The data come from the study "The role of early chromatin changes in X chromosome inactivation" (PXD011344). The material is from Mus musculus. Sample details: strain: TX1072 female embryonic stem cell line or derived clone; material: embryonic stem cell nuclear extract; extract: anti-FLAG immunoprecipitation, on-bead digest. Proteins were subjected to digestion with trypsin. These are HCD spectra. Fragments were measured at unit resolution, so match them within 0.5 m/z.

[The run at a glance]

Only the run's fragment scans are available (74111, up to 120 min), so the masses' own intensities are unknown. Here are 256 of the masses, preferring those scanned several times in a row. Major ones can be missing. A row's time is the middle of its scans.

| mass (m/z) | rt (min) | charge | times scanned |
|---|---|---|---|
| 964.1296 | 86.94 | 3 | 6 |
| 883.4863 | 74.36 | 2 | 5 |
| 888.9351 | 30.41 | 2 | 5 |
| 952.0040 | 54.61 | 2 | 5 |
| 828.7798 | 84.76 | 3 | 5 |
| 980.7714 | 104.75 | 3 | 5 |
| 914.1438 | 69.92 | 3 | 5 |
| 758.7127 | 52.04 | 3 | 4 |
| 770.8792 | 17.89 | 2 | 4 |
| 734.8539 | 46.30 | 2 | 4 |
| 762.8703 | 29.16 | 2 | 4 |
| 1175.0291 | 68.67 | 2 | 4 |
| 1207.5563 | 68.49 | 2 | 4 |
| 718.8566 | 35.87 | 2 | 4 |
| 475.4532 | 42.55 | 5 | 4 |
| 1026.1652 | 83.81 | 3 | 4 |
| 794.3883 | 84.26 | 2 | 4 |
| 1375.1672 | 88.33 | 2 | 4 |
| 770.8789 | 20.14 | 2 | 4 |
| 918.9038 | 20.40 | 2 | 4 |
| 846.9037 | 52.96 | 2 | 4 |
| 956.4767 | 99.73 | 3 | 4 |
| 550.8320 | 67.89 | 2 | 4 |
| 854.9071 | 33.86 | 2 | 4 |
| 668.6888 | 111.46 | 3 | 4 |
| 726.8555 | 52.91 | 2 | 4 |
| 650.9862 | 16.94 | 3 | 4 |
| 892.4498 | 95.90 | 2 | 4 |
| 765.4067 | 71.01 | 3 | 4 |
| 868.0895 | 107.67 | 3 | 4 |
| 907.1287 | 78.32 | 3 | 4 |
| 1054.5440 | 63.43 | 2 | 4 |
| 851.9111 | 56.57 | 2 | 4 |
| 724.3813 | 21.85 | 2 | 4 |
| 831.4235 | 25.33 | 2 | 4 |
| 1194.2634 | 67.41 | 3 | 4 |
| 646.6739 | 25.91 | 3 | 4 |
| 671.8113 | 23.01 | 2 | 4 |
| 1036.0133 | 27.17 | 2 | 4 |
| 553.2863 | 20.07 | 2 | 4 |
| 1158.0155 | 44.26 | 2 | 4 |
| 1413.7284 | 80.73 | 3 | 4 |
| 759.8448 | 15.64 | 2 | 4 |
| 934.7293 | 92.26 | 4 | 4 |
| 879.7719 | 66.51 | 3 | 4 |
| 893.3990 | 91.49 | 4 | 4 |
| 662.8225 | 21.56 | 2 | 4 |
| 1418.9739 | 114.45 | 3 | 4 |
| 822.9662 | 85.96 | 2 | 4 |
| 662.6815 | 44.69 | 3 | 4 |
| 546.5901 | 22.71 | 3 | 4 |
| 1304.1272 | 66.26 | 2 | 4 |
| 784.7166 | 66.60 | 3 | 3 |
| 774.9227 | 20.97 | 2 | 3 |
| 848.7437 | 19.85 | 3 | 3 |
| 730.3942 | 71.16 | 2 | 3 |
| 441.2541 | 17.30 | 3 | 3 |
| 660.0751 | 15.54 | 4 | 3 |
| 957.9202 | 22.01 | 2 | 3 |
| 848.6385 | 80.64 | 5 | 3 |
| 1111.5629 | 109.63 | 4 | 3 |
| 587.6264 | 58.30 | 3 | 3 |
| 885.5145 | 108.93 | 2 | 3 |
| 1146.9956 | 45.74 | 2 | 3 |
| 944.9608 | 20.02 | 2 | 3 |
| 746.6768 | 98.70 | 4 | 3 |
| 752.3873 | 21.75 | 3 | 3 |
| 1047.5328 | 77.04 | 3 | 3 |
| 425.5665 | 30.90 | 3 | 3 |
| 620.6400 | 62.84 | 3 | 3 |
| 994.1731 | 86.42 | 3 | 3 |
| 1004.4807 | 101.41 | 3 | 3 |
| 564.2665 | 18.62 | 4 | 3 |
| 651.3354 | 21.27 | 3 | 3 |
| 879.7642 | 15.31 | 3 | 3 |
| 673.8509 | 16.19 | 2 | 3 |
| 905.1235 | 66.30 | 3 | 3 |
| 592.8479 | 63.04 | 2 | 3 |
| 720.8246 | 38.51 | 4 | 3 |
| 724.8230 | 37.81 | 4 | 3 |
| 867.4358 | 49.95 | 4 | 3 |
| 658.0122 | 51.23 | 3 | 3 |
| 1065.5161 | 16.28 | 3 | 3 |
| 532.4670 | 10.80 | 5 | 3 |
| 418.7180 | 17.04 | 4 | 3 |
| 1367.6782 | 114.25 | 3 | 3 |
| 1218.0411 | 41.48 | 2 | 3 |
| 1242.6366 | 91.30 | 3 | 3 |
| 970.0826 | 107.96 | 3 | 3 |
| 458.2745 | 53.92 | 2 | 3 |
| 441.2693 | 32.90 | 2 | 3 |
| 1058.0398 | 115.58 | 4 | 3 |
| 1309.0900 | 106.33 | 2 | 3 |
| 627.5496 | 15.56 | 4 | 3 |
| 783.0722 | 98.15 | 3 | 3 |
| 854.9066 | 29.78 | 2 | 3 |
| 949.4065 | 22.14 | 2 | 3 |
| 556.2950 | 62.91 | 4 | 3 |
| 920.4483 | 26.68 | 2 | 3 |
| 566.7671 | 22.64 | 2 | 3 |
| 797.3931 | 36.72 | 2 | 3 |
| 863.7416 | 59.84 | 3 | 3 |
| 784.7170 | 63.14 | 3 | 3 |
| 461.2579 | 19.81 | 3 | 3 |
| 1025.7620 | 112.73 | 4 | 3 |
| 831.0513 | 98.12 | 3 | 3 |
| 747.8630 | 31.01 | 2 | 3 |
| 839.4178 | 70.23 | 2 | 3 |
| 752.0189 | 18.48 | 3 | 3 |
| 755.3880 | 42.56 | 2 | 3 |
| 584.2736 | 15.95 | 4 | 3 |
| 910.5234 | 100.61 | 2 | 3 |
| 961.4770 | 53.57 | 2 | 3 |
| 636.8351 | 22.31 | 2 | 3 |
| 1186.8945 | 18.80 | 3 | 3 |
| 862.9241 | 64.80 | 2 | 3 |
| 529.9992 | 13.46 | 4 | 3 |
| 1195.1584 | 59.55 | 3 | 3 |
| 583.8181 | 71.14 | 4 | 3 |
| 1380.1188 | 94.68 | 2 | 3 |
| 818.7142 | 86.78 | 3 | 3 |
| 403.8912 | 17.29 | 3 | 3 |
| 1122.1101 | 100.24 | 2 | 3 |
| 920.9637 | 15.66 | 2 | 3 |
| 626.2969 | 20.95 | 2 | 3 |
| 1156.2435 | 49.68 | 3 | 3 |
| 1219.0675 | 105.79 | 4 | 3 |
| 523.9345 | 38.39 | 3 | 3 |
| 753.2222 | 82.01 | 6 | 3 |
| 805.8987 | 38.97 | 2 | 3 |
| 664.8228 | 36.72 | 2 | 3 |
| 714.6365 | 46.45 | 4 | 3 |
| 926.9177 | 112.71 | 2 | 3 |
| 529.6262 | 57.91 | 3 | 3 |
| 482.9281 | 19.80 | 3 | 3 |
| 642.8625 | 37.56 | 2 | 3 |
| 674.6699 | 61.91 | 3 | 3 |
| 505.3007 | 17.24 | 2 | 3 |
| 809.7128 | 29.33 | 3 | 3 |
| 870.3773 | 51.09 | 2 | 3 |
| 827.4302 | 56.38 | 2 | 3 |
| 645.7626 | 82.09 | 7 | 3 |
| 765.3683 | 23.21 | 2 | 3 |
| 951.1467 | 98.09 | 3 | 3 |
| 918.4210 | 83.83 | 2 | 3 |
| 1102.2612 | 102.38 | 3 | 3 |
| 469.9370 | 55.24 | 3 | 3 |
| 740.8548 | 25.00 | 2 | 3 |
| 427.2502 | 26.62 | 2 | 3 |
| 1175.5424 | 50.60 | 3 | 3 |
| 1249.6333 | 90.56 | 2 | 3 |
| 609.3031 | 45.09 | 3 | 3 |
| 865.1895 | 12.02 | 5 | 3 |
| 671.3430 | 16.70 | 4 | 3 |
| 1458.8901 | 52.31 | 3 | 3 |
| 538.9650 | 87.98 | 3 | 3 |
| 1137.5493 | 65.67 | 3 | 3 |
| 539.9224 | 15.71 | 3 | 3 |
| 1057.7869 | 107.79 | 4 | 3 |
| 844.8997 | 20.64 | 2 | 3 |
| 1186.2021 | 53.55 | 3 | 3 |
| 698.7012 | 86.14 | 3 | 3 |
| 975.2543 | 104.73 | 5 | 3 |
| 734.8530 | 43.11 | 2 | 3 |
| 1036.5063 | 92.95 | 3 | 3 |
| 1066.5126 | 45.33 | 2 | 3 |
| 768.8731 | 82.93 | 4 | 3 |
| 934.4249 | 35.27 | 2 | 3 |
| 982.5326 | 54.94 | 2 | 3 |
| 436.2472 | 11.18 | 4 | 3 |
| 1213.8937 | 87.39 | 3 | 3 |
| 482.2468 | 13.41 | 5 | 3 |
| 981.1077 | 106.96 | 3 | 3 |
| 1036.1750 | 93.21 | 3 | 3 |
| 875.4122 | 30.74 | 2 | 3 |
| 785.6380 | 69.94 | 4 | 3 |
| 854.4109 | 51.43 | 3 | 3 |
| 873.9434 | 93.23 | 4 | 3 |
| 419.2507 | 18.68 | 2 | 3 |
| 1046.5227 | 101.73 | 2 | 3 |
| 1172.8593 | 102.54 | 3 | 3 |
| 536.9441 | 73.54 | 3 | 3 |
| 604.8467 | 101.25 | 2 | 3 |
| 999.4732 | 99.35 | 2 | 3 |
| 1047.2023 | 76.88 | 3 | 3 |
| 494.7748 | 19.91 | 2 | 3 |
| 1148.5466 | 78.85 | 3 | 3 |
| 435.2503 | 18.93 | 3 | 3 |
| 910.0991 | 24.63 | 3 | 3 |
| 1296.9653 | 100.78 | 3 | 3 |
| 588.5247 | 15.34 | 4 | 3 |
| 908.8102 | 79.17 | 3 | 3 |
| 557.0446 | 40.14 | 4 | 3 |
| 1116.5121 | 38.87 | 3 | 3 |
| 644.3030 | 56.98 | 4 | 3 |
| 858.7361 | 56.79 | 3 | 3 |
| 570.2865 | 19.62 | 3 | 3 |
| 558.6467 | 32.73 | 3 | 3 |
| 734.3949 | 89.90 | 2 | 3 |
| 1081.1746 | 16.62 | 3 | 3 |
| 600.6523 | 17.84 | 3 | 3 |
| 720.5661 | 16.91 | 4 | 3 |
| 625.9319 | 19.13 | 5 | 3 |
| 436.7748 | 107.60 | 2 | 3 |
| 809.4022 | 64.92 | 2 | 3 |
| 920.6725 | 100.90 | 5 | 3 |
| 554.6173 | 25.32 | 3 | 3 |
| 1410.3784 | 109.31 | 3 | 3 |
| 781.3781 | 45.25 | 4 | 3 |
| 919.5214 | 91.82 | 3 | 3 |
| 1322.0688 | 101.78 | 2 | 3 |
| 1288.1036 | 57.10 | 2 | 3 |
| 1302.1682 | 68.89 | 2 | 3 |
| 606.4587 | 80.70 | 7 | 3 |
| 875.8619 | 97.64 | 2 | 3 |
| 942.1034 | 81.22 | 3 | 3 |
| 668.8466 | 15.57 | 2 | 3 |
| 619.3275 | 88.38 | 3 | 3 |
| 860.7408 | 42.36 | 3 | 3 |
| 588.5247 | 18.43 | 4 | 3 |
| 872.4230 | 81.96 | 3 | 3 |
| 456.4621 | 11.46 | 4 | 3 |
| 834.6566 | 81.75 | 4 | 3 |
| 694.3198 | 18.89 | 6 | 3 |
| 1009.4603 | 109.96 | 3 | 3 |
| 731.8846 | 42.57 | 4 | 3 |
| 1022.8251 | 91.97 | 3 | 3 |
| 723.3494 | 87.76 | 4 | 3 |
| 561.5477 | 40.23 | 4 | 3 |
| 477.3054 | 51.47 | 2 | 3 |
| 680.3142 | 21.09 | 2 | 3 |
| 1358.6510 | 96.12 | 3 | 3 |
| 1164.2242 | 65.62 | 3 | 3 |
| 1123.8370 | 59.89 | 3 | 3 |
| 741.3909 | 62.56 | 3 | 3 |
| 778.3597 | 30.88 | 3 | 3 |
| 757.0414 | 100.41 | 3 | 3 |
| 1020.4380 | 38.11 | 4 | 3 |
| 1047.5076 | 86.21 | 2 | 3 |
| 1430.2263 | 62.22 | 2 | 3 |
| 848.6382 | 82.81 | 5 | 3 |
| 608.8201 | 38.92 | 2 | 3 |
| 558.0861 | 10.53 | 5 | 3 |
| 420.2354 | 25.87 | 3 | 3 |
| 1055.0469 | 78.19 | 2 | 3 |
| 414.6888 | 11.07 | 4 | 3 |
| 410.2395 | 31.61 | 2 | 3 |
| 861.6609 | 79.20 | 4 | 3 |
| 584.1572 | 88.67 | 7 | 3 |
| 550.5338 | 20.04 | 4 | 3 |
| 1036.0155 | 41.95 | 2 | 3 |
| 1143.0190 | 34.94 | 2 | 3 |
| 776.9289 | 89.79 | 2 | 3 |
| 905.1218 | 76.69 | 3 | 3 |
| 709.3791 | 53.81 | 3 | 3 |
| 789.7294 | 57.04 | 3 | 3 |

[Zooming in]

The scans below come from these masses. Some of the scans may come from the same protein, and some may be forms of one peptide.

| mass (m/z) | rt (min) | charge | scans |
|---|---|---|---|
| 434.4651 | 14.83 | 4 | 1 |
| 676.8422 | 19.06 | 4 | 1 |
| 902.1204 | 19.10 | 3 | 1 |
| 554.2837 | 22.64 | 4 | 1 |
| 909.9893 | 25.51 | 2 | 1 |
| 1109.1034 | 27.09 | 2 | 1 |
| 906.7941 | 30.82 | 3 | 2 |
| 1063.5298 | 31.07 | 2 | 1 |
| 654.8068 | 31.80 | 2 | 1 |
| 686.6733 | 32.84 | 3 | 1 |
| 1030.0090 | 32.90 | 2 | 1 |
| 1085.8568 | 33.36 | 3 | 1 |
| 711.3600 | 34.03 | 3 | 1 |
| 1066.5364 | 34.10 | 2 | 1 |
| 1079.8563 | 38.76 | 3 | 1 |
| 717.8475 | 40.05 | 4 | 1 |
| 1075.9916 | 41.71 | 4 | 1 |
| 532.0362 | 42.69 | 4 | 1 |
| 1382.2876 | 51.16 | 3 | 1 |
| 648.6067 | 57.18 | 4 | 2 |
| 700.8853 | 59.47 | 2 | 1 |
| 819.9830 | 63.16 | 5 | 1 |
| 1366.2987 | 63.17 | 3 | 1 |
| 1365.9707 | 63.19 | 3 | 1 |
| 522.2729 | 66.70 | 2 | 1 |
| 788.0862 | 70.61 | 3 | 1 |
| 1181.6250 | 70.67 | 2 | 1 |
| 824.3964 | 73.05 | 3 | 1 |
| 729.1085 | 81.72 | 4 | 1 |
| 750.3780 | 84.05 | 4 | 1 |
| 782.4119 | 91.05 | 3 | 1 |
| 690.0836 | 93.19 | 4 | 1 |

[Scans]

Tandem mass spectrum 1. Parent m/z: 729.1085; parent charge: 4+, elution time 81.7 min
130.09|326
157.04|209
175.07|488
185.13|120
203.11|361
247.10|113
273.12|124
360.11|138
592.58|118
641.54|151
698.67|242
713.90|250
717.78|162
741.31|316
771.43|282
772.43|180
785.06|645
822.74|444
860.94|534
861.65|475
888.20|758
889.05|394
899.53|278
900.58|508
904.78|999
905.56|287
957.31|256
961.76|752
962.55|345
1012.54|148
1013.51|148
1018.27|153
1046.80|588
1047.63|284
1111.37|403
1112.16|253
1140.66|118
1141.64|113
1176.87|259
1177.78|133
Ions assigned:
717.78	y11++
888.20	y14++ +PKD
592.58	y14+++
961.76	y15++ +F
1018.27	y16++ +I
1046.80	y17++ +G
1111.37	y18++ +E
741.31	y18+++
1176.87	y19++ +M
785.06	y19+++
822.74	y20+++ +L
860.94	y21+++ +D
904.78	y22+++ +M
203.11	b2 +TT
157.04	y1-H2O
899.53	y7-NH3
1012.54	y8-NH3
185.13	b2-H2O
175.07	y1 or a2
641.54	y15+++ or y5-NH3
Likeliest peptide: TTMDLMEGIFPKDEYLLEEAQQRR
Conf.: 90%
From: Protein Shroom2 (Shroom2, A2ALU4)

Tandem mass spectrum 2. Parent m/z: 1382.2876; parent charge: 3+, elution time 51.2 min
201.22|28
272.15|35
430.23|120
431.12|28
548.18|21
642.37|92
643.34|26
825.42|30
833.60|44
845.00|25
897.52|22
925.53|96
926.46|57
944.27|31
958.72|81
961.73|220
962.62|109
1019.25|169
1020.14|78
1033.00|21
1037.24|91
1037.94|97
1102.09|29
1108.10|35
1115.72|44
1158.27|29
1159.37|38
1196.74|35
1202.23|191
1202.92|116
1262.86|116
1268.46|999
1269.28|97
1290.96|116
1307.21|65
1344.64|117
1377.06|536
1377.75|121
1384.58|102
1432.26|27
Ions assigned:
272.15	y2 +PR
430.23	y4 +SA
642.37	y6 +PD
925.53	y9 +PGE
1159.37	y11 +SF
958.72	y19++
1202.23	y34+++
825.42	b8
1115.72	b20++
1268.46	b36+++
1384.58	b26-H2O++
1019.25	b29-H2O+++
201.22	a2
431.12	y4 isotope
643.34	y6 isotope
926.46	y9 isotope
Likeliest peptide: DLDPTPADQYSGPSEHRTFDHSASSSLSSFPGEPDSAPR
Conf.: 60%
From: Protein Shroom2 (Shroom2, A2ALU4), if the peptide is right

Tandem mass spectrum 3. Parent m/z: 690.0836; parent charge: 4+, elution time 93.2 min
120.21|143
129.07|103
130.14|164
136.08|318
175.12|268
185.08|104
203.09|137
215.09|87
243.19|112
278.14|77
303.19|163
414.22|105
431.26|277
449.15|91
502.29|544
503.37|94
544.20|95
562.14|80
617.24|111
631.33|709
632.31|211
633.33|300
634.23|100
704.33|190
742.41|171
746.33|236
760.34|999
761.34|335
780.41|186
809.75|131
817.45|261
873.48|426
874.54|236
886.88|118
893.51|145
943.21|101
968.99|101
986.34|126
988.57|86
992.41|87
Compared with scan 1, the neutral mass is about 156.10 Da lighter. The peaks in common include scan 1's b2. Moved by the same mass, divided by the ion's charge: scan 1's y14++ to 809.75 (y13++ here), y17++ to 968.99 (y16++ here).
Ions assigned:
175.12	y1 +R
303.19	y2 +Q
431.26	y3 +Q
502.29	y4 +A
631.33	y5 +E
760.34	y6 +E
873.48	y7 +L
809.75	y13++
968.99	y16++ +GIF
203.09	b2 +TT
449.15	b4 +MD
562.14	b5 +L
992.41	b9
886.88	b15++
943.21	b16++ +L
414.22	y3-NH3
742.41	y6-H2O
185.08	b2-H2O
544.20	b5-H2O
120.21	Imm-F
136.08	Imm-Y
503.37	y4 isotope
632.31	y5 isotope
761.34	y6 isotope
874.54	y7 isotope
Likeliest peptide: TTMDLMEGIFPKDEYLLEEAQQR
Conf.: 99%
From: Protein Shroom2 (Shroom2, A2ALU4)

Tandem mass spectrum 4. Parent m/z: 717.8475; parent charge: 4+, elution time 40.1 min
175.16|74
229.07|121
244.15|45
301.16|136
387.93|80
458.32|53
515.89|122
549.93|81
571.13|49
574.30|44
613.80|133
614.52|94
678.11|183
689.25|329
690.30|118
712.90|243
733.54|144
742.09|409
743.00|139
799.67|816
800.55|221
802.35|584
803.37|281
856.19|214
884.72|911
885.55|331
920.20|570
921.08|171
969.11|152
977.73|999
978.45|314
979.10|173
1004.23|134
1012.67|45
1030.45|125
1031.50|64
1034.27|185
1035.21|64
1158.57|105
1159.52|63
Ions assigned:
175.16	y1 +R
549.93	y8++
678.11	y10++ +QQ
742.09	y11++ +Q
799.67	y12++ +D
856.19	y13++ +L
571.13	y13+++
884.72	y14++ +G
920.20	y15++ +A
977.73	y16++ +D
1034.27	y17++ +L
301.16	b2 +YH
387.93	b3 +S
574.30	b5 +AD
689.25	b6 +D
802.35	b7 +I
458.32	b8++ +L
1030.45	b9 +D
515.89	b9++
1158.57	b11 +AG
1012.67	b18++
613.80	y9++ or y15+++
690.30	b6 isotope
803.37	b7 isotope
1031.50	b9 isotope
1159.52	b11 isotope
Likeliest peptide: YHSADDILDAGLDQQQRPQYIHER
Conf.: 99%
From: Protein Shroom2 (Shroom2, A2ALU4)

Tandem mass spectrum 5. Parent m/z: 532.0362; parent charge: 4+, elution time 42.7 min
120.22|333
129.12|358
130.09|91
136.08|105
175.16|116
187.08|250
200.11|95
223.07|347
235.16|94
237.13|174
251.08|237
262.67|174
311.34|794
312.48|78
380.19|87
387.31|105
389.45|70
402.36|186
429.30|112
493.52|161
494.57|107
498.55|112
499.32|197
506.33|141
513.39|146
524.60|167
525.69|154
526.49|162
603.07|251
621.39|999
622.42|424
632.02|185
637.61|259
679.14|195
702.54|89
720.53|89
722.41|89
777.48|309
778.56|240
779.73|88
Ions assigned:
175.16	y1 +R
387.31	y3 +VL
262.67	y4++ +H
621.39	y5 +P
311.34	y5++
720.53	y6 +V
777.48	y7 +G
389.45	y7++
603.07	y12++
251.08	b2 +FC
380.19	b3 +E
722.41	b7
506.33	y4-H2O
223.07	a2
702.54	y14++ or y6-H2O
120.22	Imm-F
622.42	y5 isotope
Likeliest peptide: FCETGLAKAPSSGVGVPHVLR
Conf.: 99%
From: Protein Shroom2 (Shroom2, A2ALU4)

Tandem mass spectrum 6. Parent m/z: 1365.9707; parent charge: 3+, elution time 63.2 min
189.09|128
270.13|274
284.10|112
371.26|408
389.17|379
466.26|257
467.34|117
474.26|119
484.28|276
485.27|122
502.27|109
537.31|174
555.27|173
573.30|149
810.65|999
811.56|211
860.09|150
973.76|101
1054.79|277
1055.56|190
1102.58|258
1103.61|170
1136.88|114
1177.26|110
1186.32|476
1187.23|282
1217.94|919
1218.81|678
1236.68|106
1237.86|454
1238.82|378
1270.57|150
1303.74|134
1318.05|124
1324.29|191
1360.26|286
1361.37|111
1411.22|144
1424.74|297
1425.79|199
Ions assigned:
1102.58	y9
810.65	y14++
860.09	y15++ +V
1237.86	y22++
1236.68	y35+++
1270.57	y36+++ +T
189.09	b2 +ST
389.17	b4 +VT
502.27	b5 +L
573.30	b6 +A
270.13	b3-H2O
371.26	b4-H2O
484.28	b5-H2O
555.27	b6-H2O
474.26	a5
1360.26	p-H2O+++
485.27	b5-H2O isotope
1103.61	y9 isotope
Likeliest peptide: STVTLAGDSEAEDCAGDWRADVGAVPEGSFPSTYKEHLK
Conf.: 60%
From: Protein Shroom2 (Shroom2, A2ALU4), if the peptide is right

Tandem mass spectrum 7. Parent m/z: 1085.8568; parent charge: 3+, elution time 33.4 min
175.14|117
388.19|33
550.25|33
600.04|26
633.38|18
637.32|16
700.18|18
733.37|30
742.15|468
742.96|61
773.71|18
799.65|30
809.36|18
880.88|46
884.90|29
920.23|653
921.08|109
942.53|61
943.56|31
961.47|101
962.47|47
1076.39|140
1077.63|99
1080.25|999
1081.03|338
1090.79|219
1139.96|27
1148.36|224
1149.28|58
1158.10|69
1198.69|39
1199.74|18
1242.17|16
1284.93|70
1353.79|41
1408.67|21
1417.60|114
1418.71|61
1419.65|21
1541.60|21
Relative to scan 4, the neutral mass is about 387.19 Da heavier. Recurring here: that scan's y1, y11++, y12++, y14++ and y15++. Moved by the same mass: scan 4's b5 to 961.47 (b9 here), b6 to 1076.39 (b10 here), b9 to 1417.60 (b13 here).
Ions assigned:
175.14	y1 +R
942.53	y7
742.15	y11++
799.65	y12++ +D
884.90	y14++ +GL
920.23	y15++ +A
1090.79	y18++ +ILD
1148.36	y19++ +D
1284.93	y22++ +SAD
388.19	b4
961.47	b9
1076.39	b10 +D
1417.60	b13 +ILD
1408.67	b25++
943.56	y7 isotope
962.47	b9 isotope
1418.71	b13 isotope
Likeliest peptide: SSGRYHSADDILDAGLDQQQRPQYIHER
Conf.: 99%
From: Protein Shroom2 (Shroom2, A2ALU4)

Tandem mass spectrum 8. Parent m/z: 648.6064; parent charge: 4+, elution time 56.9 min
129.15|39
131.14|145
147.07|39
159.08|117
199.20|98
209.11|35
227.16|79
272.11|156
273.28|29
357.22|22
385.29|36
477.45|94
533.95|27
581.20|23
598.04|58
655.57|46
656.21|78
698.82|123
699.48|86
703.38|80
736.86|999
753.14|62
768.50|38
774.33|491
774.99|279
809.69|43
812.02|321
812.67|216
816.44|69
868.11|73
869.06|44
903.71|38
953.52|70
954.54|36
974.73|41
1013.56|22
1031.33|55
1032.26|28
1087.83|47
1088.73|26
Ions assigned:
147.07	y1 +K
703.38	y6
816.44	y7 +L
953.52	y8 +H
477.45	y8++
533.95	y9++ +I
598.04	y10++ +K
655.57	y11++ +D
698.82	y17+++
736.86	y18+++ +I
774.33	y19+++ +I
812.02	y20+++ +L
159.08	b2 +SA
272.11	b3 +L
385.29	b4 +I
699.48	b12++
129.15	y1-H2O
357.22	a4
954.54	y8 isotope
Likeliest peptide: SALIIEQRELEDKIHLGEEQLK
Conf.: 99%
From: Protein Shroom2 (Shroom2, A2ALU4)

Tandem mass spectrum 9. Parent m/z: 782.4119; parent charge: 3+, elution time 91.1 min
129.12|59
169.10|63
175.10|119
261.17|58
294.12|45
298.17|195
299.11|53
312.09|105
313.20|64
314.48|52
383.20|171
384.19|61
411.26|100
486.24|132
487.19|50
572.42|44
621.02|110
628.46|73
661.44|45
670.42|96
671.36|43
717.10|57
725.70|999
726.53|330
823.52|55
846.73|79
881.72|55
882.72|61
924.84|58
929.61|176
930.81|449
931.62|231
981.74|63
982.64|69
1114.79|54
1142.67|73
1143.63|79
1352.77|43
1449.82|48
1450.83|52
Ions assigned:
1142.67	y10
628.46	y11++ +L
1352.77	y12 +P
1449.82	y13 +P
725.70	y13++
846.73	y15++ +EL
930.81	y17++ +PA
621.02	y17+++
312.09	b3 +[Gln->pyro-Glu]-QSL
383.20	b4 +A
486.24	b5 +C
129.12	y1-H2O
294.12	b3-H2O
384.19	b4 isotope
487.19	b5 isotope
1450.83	y13 isotope
Likeliest peptide: [Gln->pyro-Glu]-QSLACPAELPPLPSGLERDQIK
Conf.: 90%
From: Protein Shroom2 (Shroom2, A2ALU4)

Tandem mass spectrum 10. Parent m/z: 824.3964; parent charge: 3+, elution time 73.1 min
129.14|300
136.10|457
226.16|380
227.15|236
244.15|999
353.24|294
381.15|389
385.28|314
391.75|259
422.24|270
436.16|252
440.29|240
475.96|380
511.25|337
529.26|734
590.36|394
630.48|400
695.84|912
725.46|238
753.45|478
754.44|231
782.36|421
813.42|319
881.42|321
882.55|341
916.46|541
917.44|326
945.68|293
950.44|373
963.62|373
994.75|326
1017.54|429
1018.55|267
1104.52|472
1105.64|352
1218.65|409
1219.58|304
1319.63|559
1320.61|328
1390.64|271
Ions assigned:
590.36	y6
753.45	y7 +Y
916.46	y8 +Y
1017.54	y9 +T
1104.52	y10 +S
1218.65	y11 +N
1319.63	y12 +T
1390.64	y13 +A
695.84	y13++
529.26	b5
782.36	b8 +PGV
391.75	b8++
881.42	b9 +V
129.14	y1-H2O
381.15	b4-NH3
511.25	b5-H2O
950.44	b10-H2O
226.16	y2-H2O or b2-H2O
244.15	b2 or y2
136.10	Imm-Y
754.44	y7 isotope
917.44	y8 isotope
1018.55	y9 isotope
1105.64	y10 isotope
1219.58	y11 isotope
1320.61	y12 isotope
Likeliest peptide: QDPGMPGVVSLATNSTYYSTSAPK
Conf.: 99%
From: Protein Shroom2 (Shroom2, A2ALU4)

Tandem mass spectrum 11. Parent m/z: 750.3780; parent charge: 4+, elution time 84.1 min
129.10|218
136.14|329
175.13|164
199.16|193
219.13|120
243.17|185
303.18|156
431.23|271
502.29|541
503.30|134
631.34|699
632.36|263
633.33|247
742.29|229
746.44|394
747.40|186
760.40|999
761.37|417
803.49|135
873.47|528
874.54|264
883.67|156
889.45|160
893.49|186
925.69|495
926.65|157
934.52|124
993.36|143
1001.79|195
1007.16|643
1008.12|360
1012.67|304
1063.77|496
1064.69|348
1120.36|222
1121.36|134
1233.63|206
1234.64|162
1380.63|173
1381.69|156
Relative to scan 3, this peptide measures about 241.18 Da heavier. Recurring here: that scan's y1, y2, y3, y4, y5, y6 and y7. Shifted by that mass, divided by the ion's charge: that scan's b9 to 1233.63 (b11 here), b15++ to 1007.16 (b17++ here), b16++ to 1063.77 (b18++ here).
Ions assigned:
175.13	y1 +R
303.18	y2 +Q
431.23	y3 +Q
502.29	y4 +A
631.34	y5 +E
760.40	y6 +E
873.47	y7 +L
883.67	y14++
934.52	b8
1233.63	b11 +EGI
1380.63	b12 +F
925.69	b16++
1007.16	b17++ +Y
1063.77	b18++ +L
1120.36	b19++ +L
742.29	y6-H2O
803.49	b7 or b14++
136.14	Imm-Y
503.30	y4 isotope
632.36	y5 isotope
874.54	y7 isotope
1234.64	b11 isotope
1381.69	b12 isotope
Likeliest peptide: IKTTMDLMEGIFPKDEYLLEEAQQR
Conf.: 98%
From: Protein Shroom2 (Shroom2, A2ALU4)

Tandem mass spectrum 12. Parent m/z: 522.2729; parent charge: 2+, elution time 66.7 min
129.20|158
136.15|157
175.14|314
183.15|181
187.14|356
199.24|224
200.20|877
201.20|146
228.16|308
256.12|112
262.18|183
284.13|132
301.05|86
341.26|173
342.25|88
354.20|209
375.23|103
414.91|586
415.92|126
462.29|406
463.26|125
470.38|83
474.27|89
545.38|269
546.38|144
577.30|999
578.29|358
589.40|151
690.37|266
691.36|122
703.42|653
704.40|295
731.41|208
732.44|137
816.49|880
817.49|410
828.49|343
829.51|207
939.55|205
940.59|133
Ions assigned:
175.14	y1 +R
262.18	y2 +S
375.23	y3 +I
462.29	y4 +S
577.30	y5 +D
690.37	y6 +I
354.20	b3 +[Gln->pyro-Glu]-QEL
463.26	y4 isotope
578.29	y5 isotope
691.36	y6 isotope
Likeliest peptide: [Gln->pyro-Glu]-QELIDSISR
Conf.: 99%
From: Protein Shroom2 (Shroom2, A2ALU4)

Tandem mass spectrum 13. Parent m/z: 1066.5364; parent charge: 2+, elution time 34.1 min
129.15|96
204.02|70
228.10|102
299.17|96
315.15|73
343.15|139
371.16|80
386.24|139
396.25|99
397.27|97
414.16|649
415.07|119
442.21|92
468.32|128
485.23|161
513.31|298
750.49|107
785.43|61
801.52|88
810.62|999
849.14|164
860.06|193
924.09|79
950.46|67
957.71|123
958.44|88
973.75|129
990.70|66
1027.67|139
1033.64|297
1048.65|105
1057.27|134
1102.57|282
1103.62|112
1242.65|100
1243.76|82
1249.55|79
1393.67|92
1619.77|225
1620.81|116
Ions assigned:
397.27	y3 +HLK
1102.57	y9
1249.55	y10 +F
1393.67	y12 +GS
1619.77	y14 +PE
810.62	y14++
860.06	y15++ +V
924.09	y17++ +GA
973.75	y18++ +V
343.15	b4
414.16	b5 +A
513.31	b6 +V
129.15	y1-H2O
801.52	y14-H2O++
396.25	b5-H2O
315.15	a4
386.24	a5
485.23	a6
415.07	b5 isotope
1103.62	y9 isotope
1620.81	y14 isotope
Likeliest peptide: ADVGAVPEGSFPSTYKEHLK
Conf.: 90%
From: Protein Shroom2 (Shroom2, A2ALU4)

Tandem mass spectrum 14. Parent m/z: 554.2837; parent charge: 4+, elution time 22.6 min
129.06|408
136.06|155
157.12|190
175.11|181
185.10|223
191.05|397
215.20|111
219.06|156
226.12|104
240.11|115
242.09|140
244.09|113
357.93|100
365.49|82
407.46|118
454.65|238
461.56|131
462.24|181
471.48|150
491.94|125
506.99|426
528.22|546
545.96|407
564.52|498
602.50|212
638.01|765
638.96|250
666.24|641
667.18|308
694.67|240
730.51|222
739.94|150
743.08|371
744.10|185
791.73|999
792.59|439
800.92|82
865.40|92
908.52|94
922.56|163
Ions assigned:
175.11	y1 +R
357.93	y6++
407.46	y7++ +V
471.48	y8++ +Q
506.99	y9++ +A
564.52	y10++ +D
638.01	y11++ +F
694.67	y12++ +L
743.08	y13++ +P
791.73	y14++ +P
528.22	y14+++
666.24	y18+++
219.06	b2 +DC
157.12	y1-H2O
922.56	b9-H2O
191.05	a2
Likeliest peptide: DCGNDKPPLFDAQVGKPTRR
Conf.: 99%
From: Protein Shroom2 (Shroom2, A2ALU4)

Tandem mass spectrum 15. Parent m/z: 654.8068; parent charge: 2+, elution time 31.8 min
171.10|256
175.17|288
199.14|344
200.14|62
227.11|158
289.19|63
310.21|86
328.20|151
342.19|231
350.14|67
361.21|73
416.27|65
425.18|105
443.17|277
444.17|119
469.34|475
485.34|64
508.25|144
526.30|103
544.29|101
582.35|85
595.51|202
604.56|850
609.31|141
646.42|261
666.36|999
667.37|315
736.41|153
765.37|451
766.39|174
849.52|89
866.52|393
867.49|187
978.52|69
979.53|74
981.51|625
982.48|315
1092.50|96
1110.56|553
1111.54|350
Ions assigned:
175.17	y1 +R
361.21	y3 +AD
508.25	y4 +F
609.31	y5 +T
666.36	y6 +G
765.37	y7 +V
866.52	y8 +T
981.51	y9 +D
1110.56	y10 +E
604.56	y11++ +P
199.14	b2 +TP
328.20	b3 +E
443.17	b4 +D
544.29	b5 +T
849.52	y8-NH3
1092.50	y10-H2O
595.51	y11-H2O++
310.21	b3-H2O
425.18	b4-H2O
526.30	b5-H2O
171.10	a2
667.37	y6 isotope
766.39	y7 isotope
867.49	y8 isotope
982.48	y9 isotope
1111.54	y10 isotope
Likeliest peptide: TPEDTVGTFADR
Conf.: 99%
From: Protein Shroom2 (Shroom2, A2ALU4)

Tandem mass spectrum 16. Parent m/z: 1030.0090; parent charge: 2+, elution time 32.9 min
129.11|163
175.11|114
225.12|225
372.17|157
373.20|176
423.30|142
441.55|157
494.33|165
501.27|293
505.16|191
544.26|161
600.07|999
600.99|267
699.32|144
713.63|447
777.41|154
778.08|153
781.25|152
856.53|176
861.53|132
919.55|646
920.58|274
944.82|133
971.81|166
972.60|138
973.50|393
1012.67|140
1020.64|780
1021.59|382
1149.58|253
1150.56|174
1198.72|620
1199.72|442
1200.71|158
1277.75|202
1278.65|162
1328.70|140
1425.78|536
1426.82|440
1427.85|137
Ions assigned:
175.11	y1 +R
373.20	y3 +PT
501.27	y4 +K
856.53	y8
1328.70	y12
1425.78	y13 +P
713.63	y13++
777.41	y14++ +K
505.16	b5
544.26	b10++
372.17	b4-H2O
1020.64	p-H2O++
1426.82	y13 isotope
Likeliest peptide: DCGNDKPPLFDAQVGKPTR with an M+1 precursor
Conf.: 99%
From: Protein Shroom2 (Shroom2, A2ALU4)

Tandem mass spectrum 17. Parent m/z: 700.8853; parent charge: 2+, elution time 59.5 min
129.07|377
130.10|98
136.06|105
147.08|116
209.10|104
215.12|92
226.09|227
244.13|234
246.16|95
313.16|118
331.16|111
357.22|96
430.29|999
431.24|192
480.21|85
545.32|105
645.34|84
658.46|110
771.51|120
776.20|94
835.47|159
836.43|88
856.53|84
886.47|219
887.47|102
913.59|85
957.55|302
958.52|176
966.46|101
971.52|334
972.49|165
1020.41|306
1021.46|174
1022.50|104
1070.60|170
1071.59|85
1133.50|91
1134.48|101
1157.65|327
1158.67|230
Ions assigned:
147.08	y1 +K
246.16	y2 +V
430.29	y4 +PS
545.32	y5 +D
658.46	y6 +L
771.51	y7 +I
886.47	y8 +D
957.55	y9 +A
1070.60	y10 +L
1157.65	y11 +S
244.13	b2 +DK
331.16	b3 +S
856.53	b8
971.52	b9 +D
129.07	y1-H2O
226.09	b2-H2O
313.16	b3-H2O
431.24	y4 isotope
887.47	y8 isotope
958.52	y9 isotope
972.49	b9 isotope
1071.59	y10 isotope
1158.67	y11 isotope
Likeliest peptide: DKSLADILDPSVK
Conf.: 99%
From: Protein Shroom2 (Shroom2, A2ALU4)

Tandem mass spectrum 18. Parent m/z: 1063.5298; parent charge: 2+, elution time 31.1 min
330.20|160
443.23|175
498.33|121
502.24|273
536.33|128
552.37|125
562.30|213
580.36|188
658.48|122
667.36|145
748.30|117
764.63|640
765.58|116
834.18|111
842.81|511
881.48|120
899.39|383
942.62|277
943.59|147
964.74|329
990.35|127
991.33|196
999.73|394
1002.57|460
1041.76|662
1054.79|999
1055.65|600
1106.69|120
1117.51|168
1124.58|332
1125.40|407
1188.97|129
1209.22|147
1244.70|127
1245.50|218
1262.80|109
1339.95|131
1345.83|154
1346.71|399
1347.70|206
Ions assigned:
502.24	y5
658.48	y6 +R
1002.57	y9 +GTW
1117.51	y10 +D
1245.50	y11 +Q
1346.71	y12 +T
842.81	y15++ +HSL
899.39	y16++ +L
964.74	y17++ +M
330.20	b3 +TPM
443.23	b4 +L
580.36	b5 +H
667.36	b6 +S
881.48	b8 +LT
1124.58	b10 +QD
562.30	b5-H2O
552.37	a5
1054.79	p-H2O++
1347.70	y12 isotope
Likeliest peptide: TPMLHSLTQDGTWRPGNSK
Conf.: 99%
From: Protein Shroom2 (Shroom2, A2ALU4)

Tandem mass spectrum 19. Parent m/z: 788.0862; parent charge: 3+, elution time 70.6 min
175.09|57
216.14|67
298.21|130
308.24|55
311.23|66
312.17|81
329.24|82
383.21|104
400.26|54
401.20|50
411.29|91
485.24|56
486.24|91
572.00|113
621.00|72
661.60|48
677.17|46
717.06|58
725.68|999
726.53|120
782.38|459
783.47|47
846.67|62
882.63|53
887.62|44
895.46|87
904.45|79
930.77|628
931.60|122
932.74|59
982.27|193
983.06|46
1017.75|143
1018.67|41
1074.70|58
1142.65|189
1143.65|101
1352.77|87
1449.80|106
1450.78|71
Compared with scan 9, the neutral mass is about 17.02 Da heavier. Shared peaks include scan 9's y10, y12, y13, y13++, y15++ and y17+++. Moved by the same mass: that scan's b3 to 329.24, b4 to 400.26.
Ions assigned:
1142.65	y10
572.00	y10++
1352.77	y12 +PL
677.17	y12++
1449.80	y13 +P
725.68	y13++
846.67	y15++ +EL
621.00	y17+++ +PA
982.27	y18++ +C
1017.75	y19++ +A
216.14	b2 +QS
329.24	b3 +L
400.26	b4 +A
311.23	b3-H2O
312.17	b3-NH3
383.21	b4-NH3
895.46	b9-H2O
486.24	b5-NH3 or y4-NH3
930.77	y17++ or b18++
1143.65	y10 isotope
1450.78	y13 isotope
Likeliest peptide: QSLACPAELPPLPSGLERDQIK
Conf.: 90%
From: Protein Shroom2 (Shroom2, A2ALU4)

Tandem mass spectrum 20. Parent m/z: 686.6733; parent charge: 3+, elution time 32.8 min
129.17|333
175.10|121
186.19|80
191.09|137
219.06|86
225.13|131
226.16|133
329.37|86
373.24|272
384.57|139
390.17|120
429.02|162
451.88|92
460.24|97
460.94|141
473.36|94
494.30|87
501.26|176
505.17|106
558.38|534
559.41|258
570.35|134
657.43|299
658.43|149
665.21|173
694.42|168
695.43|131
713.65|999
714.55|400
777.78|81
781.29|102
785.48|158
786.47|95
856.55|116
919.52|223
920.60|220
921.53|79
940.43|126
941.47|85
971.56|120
Against scan 14, this peptide measures about 156.11 Da lighter. Shared peaks include that scan's b2 and y1. Shifted by that mass, divided by the ion's charge: scan 14's y7++ to 329.37 (y6++ here), y9++ to 429.02 (y8++ here), y13++ to 665.21 (y12++ here), y14++ to 713.65 (y13++ here).
Ions assigned:
175.10	y1 +R
373.24	y3 +PT
501.26	y4 +K
558.38	y5 +G
657.43	y6 +V
329.37	y6++
785.48	y7 +Q
856.55	y8 +A
429.02	y8++
971.56	y9 +D
665.21	y12++ +PLF
713.65	y13++ +P
777.78	y14++ +K
219.06	b2 +DC
390.17	b4 +GN
505.17	b5 +D
940.43	b9
191.09	a2
559.41	y5 isotope
658.43	y6 isotope
786.47	y7 isotope
941.47	b9 isotope
Likeliest peptide: DCGNDKPPLFDAQVGKPTR
Conf.: 99%
From: Protein Shroom2 (Shroom2, A2ALU4)

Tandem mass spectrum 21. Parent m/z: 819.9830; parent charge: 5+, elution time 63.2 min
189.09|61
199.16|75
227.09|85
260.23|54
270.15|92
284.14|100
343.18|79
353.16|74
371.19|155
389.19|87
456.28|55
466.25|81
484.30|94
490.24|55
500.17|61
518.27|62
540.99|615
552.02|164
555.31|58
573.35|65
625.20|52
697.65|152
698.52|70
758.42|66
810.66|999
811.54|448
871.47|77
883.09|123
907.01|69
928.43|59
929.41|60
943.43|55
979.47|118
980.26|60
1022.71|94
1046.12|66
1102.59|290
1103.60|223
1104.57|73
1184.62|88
Ions assigned:
199.16	y3++ +HLK
1102.59	y9
552.02	y9++
697.65	y12++ +GSF
810.66	y14++ +PE
883.09	y24+++
979.47	y27+++ +DCA
1046.12	y29+++ +AE
189.09	b2 +ST
389.19	b4 +VT
573.35	b6 +LA
270.15	b3-H2O
371.19	b4-H2O
484.30	b5-H2O
555.31	b6-H2O
943.43	b10-H2O
1103.60	y9 isotope
Likeliest peptide: STVTLAGDSEAEDCAGDWRADVGAVPEGSFPSTYKEHLK
Conf.: 90%
From: Protein Shroom2 (Shroom2, A2ALU4)

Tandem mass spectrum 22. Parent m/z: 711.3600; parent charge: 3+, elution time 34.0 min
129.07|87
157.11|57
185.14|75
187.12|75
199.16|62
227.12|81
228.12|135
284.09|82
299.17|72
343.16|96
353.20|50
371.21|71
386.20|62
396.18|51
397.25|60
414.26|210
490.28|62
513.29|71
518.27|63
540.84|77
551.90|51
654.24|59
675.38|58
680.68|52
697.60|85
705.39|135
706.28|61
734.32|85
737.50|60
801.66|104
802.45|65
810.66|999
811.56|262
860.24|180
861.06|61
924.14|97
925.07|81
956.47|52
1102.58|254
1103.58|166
Same neutral mass as scan 13, at another charge and at about the same time. Shared peaks include scan 13's b4, b5, b6, y3, y9, y14++, y15++ and y17++.
Ions assigned:
397.25	y3 +HLK
199.16	y3++
1102.58	y9
551.90	y9++
697.60	y12++ +GSF
810.66	y14++ +PE
860.24	y15++ +V
924.14	y17++ +GA
187.12	b2 +AD
343.16	b4 +VG
414.26	b5 +A
513.29	b6 +V
129.07	y1-H2O
801.66	y14-H2O++
396.18	b5-H2O
386.20	a5
705.39	p-H2O+++
1103.58	y9 isotope
Likeliest peptide: ADVGAVPEGSFPSTYKEHLK
Conf.: 90%
From: Protein Shroom2 (Shroom2, A2ALU4)

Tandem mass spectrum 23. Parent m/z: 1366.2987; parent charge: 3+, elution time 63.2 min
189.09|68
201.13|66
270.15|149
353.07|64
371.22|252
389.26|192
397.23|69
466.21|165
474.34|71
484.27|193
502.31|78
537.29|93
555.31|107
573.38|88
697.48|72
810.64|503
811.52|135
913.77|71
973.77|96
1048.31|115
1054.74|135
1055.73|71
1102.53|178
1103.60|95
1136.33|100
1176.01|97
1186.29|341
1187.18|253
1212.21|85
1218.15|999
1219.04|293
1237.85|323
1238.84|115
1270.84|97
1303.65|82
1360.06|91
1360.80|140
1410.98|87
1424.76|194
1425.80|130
Ions assigned:
397.23	y3 +HLK
1102.53	y9
697.48	y12++ +GSF
810.64	y14++ +PE
1237.85	y22++
1410.98	y26++
1303.65	y37+++
189.09	b2 +ST
389.26	b4 +VT
502.31	b5 +L
573.38	b6 +A
270.15	b3-H2O
371.22	b4-H2O
484.27	b5-H2O
555.31	b6-H2O
474.34	a5
1360.06	p-H2O+++
1103.60	y9 isotope
Likeliest peptide: STVTLAGDSEAEDCAGDWRADVGAVPEGSFPSTYKEHLK with an M+1 precursor
Conf.: 30%
Lower-ranked matches: STVTLAGDSEAEDCAGDWR[Deamidated]ADVGAVPEGSFPSTYKEHLK, 5%
A deamidated peptide is hard to tell from a heavier isotope of the unmodified one.
From: Protein Shroom2 (Shroom2, A2ALU4), if the peptide is right

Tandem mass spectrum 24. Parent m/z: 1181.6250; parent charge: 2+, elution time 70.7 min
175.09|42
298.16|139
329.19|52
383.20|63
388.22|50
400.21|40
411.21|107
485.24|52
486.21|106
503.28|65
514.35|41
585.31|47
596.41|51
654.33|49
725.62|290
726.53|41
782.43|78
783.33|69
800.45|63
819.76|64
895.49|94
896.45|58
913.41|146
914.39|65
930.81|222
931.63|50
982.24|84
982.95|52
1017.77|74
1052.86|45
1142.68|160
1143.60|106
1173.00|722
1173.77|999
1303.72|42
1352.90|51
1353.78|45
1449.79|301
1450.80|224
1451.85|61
Same neutral mass as scan 19, in a different charge state and at about the same time. Shared peaks include scan 19's b3, b4, y10, y12, y13, y13++, y18++ and y19++.
Ions assigned:
388.22	y3 +QIK
1142.68	y10
1352.90	y12 +PL
1449.79	y13 +P
725.62	y13++
982.24	y18++
1017.77	y19++ +A
329.19	b3 +QSL
400.21	b4 +A
800.45	b8
913.41	b9 +L
383.20	b4-NH3
486.21	b5-NH3
654.33	b7-NH3
782.43	b8-H2O
895.49	b9-H2O
930.81	y17++ or b18++
1173.00	p-H2O++
914.39	b9 isotope
1143.60	y10 isotope
1353.78	y12 isotope
1450.80	y13 isotope
Likeliest peptide: QSLACPAELPPLPSGLERDQIK
Conf.: 90%
From: Protein Shroom2 (Shroom2, A2ALU4)

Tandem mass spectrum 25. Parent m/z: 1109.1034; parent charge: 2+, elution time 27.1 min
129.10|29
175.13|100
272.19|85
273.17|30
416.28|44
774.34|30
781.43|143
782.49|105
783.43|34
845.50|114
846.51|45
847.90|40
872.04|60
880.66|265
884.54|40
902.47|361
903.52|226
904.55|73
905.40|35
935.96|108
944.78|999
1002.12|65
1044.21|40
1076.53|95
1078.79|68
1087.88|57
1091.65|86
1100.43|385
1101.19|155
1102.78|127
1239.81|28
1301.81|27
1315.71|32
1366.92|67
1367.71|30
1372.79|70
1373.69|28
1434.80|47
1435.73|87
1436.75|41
Ions assigned:
175.13	y1 +R
845.50	y7
880.66	y15++
944.78	y16++ +K
1002.12	y17++ +D
1372.79	b12
1434.80	y12-H2O
1435.73	y12-NH3
1239.81	b11-H2O
935.96	y16-H2O++ or y16-NH3++
1100.43	p-H2O++
846.51	y7 isotope
1373.69	b12 isotope
1436.75	y12-NH3 isotope
Likeliest peptide: LTDKPPLLIHEDNSARIER
Conf.: 90%
From: Protein Shroom2 (Shroom2, A2ALU4)

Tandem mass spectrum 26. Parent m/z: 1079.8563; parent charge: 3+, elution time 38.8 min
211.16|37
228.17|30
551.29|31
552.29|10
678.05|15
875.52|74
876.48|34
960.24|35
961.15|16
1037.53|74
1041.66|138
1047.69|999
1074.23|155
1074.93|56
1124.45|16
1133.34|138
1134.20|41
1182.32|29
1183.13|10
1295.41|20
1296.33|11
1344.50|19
Ions assigned:
875.52	y8
228.17	b2 +AR
551.29	b5 +PPE
960.24	b18++
1295.41	y25-H3PO4++
211.16	b2-NH3
1133.34	b22-H3PO4++
1047.69	p-H3PO4+++
1074.23	p-H2O+++
552.29	b5 isotope
876.48	y8 isotope
Likeliest peptide: ARPPEPRPPSTPAPPVRDSCSS[Phospho]PPSLNYGK
Conf.: 55%
Lower-ranked matches: ARPPEPRPPSTPAPPVRDS[Phospho]CSSPPSLNYGK, 10%; ARPPEPRPPSTPAPPVRDSCS[Phospho]SPPSLNYGK, 10%
The doubt is over which residue is modified.
From: Protein Shroom2 (Shroom2, A2ALU4), if the peptide is right

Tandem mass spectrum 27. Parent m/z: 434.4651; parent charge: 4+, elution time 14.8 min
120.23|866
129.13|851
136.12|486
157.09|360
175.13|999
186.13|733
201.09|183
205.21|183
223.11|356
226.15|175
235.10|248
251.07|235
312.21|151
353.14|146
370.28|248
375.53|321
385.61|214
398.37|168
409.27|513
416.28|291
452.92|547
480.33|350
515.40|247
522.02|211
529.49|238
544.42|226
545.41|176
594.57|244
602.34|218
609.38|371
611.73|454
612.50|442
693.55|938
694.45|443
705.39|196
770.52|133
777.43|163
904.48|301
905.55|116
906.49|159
Ions assigned:
175.13	y1 +R
312.21	y2 +H
409.27	y3 +P
205.21	y3++
480.33	y4 +A
609.38	y5 +E
611.73	y10++
693.55	y11++ +Y
251.07	b2 +FC
770.52	b6
385.61	b6++
157.09	y1-H2O
223.11	a2
120.23	Imm-F
136.12	Imm-Y
Likeliest peptide: FCVYTRQEVEAPHR
Conf.: 99%
From: Protein Shroom2 (Shroom2, A2ALU4)

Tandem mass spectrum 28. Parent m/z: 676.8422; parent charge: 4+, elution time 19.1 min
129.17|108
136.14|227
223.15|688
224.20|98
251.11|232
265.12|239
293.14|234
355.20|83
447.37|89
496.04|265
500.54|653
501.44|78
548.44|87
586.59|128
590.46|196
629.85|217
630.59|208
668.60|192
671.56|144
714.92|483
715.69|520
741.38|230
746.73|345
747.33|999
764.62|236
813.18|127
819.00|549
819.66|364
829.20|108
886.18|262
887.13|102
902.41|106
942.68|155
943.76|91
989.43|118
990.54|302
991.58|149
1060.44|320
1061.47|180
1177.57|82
Ions assigned:
500.54	y8++
586.59	y10++ +GD
714.92	y13++ +GLS
764.62	y14++ +V
829.20	y15++ +E
886.18	y16++ +N
942.68	y17++ +I
671.56	y18+++ +K
746.73	y20+++ +PE
819.00	y22+++ +SE
251.11	b2 +SY
1177.57	b10
223.15	a2
629.85	y11++ or b11-H2O++
136.14	Imm-Y
Likeliest peptide: SYSEPEKINEVGLSGDHRPHPTVR
Conf.: 90%
From: Protein Shroom2 (Shroom2, A2ALU4)

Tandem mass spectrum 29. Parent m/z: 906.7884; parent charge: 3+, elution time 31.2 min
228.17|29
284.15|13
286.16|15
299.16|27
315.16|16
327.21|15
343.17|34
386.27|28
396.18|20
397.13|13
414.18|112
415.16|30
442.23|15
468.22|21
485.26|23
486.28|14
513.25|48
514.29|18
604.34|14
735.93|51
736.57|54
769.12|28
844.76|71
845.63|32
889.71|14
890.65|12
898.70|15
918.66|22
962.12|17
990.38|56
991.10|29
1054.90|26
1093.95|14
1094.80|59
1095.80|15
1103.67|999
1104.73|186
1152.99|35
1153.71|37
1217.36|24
Ions assigned: no ion series assigned
Likeliest peptide: not identified

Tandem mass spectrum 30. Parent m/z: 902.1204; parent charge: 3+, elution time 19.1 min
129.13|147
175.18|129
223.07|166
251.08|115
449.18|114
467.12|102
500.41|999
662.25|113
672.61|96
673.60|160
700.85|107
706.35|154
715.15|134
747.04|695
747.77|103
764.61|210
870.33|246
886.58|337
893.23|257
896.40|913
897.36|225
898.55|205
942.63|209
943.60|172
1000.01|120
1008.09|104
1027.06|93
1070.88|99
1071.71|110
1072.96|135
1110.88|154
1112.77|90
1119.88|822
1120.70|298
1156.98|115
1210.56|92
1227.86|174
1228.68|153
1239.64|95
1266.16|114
Same neutral mass as scan 28, at another charge and at about the same time. Recurring here: scan 28's b2, y8++, y14++, y17++ and y20+++.
Ions assigned:
175.18	y1 +R
706.35	y6
500.41	y8++ +HR
764.61	y14++
942.63	y17++ +INE
1119.88	y20++ +PEK
747.04	y20+++
1227.86	y22++ +SE
251.08	b2 +SY
467.12	b4 +SE
1000.01	b18++
449.18	b4-H2O
223.07	a2
715.15	y13++ or b13-H2O++
896.40	p-H2O+++
Likeliest peptide: SYSEPEKINEVGLSGDHRPHPTVR
Conf.: 90%
From: Protein Shroom2 (Shroom2, A2ALU4)

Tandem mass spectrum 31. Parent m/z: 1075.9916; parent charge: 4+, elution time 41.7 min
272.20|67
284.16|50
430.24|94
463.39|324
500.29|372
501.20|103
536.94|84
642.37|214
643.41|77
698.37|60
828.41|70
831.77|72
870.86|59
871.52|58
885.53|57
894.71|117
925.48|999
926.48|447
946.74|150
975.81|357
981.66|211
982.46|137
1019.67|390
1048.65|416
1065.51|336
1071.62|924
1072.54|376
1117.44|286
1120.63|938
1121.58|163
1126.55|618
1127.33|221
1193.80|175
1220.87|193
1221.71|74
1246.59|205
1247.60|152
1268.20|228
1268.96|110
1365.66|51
Ions assigned:
430.24	y4
642.37	y6 +PD
828.41	y8 +GE
925.48	y9 +P
463.39	y9++
1072.54	y10 +F
536.94	y10++
1246.59	y12 +SS
1268.20	y36+++
500.29	b4
698.37	b6 +PT
1193.80	b21++
870.86	b23+++ +HS
894.71	b24+++ +A
1126.55	b31+++
1220.87	b34+++ +PGE
1071.62	p-H2O++++
501.20	b4 isotope
643.41	y6 isotope
926.48	y9 isotope
1247.60	y12 isotope
Likeliest peptide: RDLDPTPADQYSGPSEHRTFDHSASSSLSSFPGEPDSAPR
Conf.: 90%
From: Protein Shroom2 (Shroom2, A2ALU4)

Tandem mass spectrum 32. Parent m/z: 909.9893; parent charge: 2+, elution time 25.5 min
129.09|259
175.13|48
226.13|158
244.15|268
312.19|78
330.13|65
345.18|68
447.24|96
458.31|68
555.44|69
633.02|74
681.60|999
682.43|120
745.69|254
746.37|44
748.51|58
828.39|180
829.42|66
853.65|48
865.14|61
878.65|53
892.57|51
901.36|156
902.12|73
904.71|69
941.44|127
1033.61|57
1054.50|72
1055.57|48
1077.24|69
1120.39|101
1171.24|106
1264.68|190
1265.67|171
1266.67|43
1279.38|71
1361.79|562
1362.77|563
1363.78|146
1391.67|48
Compared with scan 25, the neutral mass is about 398.23 Da lighter. The peaks in common include scan 25's y1. Shifted by that mass, divided by the ion's charge: scan 25's y7 to 447.24 (y4 here), y15++ to 681.60 (y12++ here), y16++ to 745.69 (y13++ here).
Ions assigned:
175.13	y1 +R
447.24	y4 +NSA
828.39	y7 +HED
941.44	y8 +I
1054.50	y9 +L
1264.68	y11 +PL
633.02	y11++
1361.79	y12 +P
681.60	y12++
745.69	y13++ +K
853.65	y15++ +TD
330.13	b3 +LTD
458.31	b4 +K
555.44	b5 +P
878.65	b8 +PLL
312.19	b3-H2O
748.51	b7-NH3
829.42	y7 isotope
1055.57	y9 isotope
1265.67	y11 isotope
1362.77	y12 isotope
Likeliest peptide: LTDKPPLLIHEDNSAR
Conf.: 99%
From: Protein Shroom2 (Shroom2, A2ALU4)

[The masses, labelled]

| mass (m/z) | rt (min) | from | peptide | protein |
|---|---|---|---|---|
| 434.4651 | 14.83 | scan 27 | FCVYTRQEVEAPHR | Shroom2 |
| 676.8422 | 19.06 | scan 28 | SYSEPEKINEVGLSGDHRPHPTVR | Shroom2 |
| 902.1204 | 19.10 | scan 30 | SYSEPEKINEVGLSGDHRPHPTVR | Shroom2 |
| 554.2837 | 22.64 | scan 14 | DCGNDKPPLFDAQVGKPTRR | Shroom2 |
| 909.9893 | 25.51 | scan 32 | LTDKPPLLIHEDNSAR | Shroom2 |
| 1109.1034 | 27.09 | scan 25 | LTDKPPLLIHEDNSARIER | Shroom2 |
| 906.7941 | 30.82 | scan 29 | unknown | - |
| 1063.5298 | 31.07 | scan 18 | TPMLHSLTQDGTWRPGNSK | Shroom2 |
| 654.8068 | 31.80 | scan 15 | TPEDTVGTFADR | Shroom2 |
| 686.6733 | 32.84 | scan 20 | DCGNDKPPLFDAQVGKPTR | Shroom2 |
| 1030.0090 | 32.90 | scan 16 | DCGNDKPPLFDAQVGKPTR with an M+1 precursor | Shroom2 |
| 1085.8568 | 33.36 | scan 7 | SSGRYHSADDILDAGLDQQQRPQYIHER | Shroom2 |
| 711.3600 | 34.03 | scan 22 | ADVGAVPEGSFPSTYKEHLK | Shroom2 |
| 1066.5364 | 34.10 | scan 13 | ADVGAVPEGSFPSTYKEHLK | Shroom2 |
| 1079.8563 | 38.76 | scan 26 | ARPPEPRPPSTPAPPVRDSCSS[Phospho]PPSLNYGK (uncertain) | Shroom2, if the peptide is right |
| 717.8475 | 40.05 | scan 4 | YHSADDILDAGLDQQQRPQYIHER | Shroom2 |
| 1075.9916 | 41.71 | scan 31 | RDLDPTPADQYSGPSEHRTFDHSASSSLSSFPGEPDSAPR | Shroom2 |
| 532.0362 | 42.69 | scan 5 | FCETGLAKAPSSGVGVPHVLR | Shroom2 |
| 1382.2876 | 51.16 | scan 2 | DLDPTPADQYSGPSEHRTFDHSASSSLSSFPGEPDSAPR (uncertain) | Shroom2, if the peptide is right |
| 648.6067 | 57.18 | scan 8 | SALIIEQRELEDKIHLGEEQLK | Shroom2 |
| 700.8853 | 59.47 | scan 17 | DKSLADILDPSVK | Shroom2 |
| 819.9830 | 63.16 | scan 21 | STVTLAGDSEAEDCAGDWRADVGAVPEGSFPSTYKEHLK | Shroom2 |
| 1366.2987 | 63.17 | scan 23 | STVTLAGDSEAEDCAGDWRADVGAVPEGSFPSTYKEHLK with an M+1 precursor (only a guess) | Shroom2, if the peptide is right |
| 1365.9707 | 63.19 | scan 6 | STVTLAGDSEAEDCAGDWRADVGAVPEGSFPSTYKEHLK (uncertain) | Shroom2, if the peptide is right |
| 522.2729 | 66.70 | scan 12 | [Gln->pyro-Glu]-QELIDSISR | Shroom2 |
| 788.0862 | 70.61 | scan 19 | QSLACPAELPPLPSGLERDQIK | Shroom2 |
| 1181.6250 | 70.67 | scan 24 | QSLACPAELPPLPSGLERDQIK | Shroom2 |
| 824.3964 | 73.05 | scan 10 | QDPGMPGVVSLATNSTYYSTSAPK | Shroom2 |
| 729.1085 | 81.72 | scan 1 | TTMDLMEGIFPKDEYLLEEAQQRR | Shroom2 |
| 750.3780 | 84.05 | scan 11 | IKTTMDLMEGIFPKDEYLLEEAQQR | Shroom2 |
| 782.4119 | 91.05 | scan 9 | [Gln->pyro-Glu]-QSLACPAELPPLPSGLERDQIK | Shroom2 |
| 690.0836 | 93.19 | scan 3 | TTMDLMEGIFPKDEYLLEEAQQR | Shroom2 |

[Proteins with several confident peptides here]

- Scans 1, 3, 4, 5, 7, 8, 9, 10, 11, 12, 13, 14, 15, 16, 17, 18, 19, 20, 21, 22, 24, 25, 27, 28, 30, 31 and 32: 22 peptides of Protein Shroom2 (Shroom2, A2ALU4). These scans cover residues 606-644, 668-706, 721-781, 796-831, 929-956, 1051-1069, 1097-1118, 1130-1143, 1195-1233, 1250-1273, 1303-1311 and 1448-1469 of its 1481 residues. Scans 2, 6, 23 and 26 may belong here too.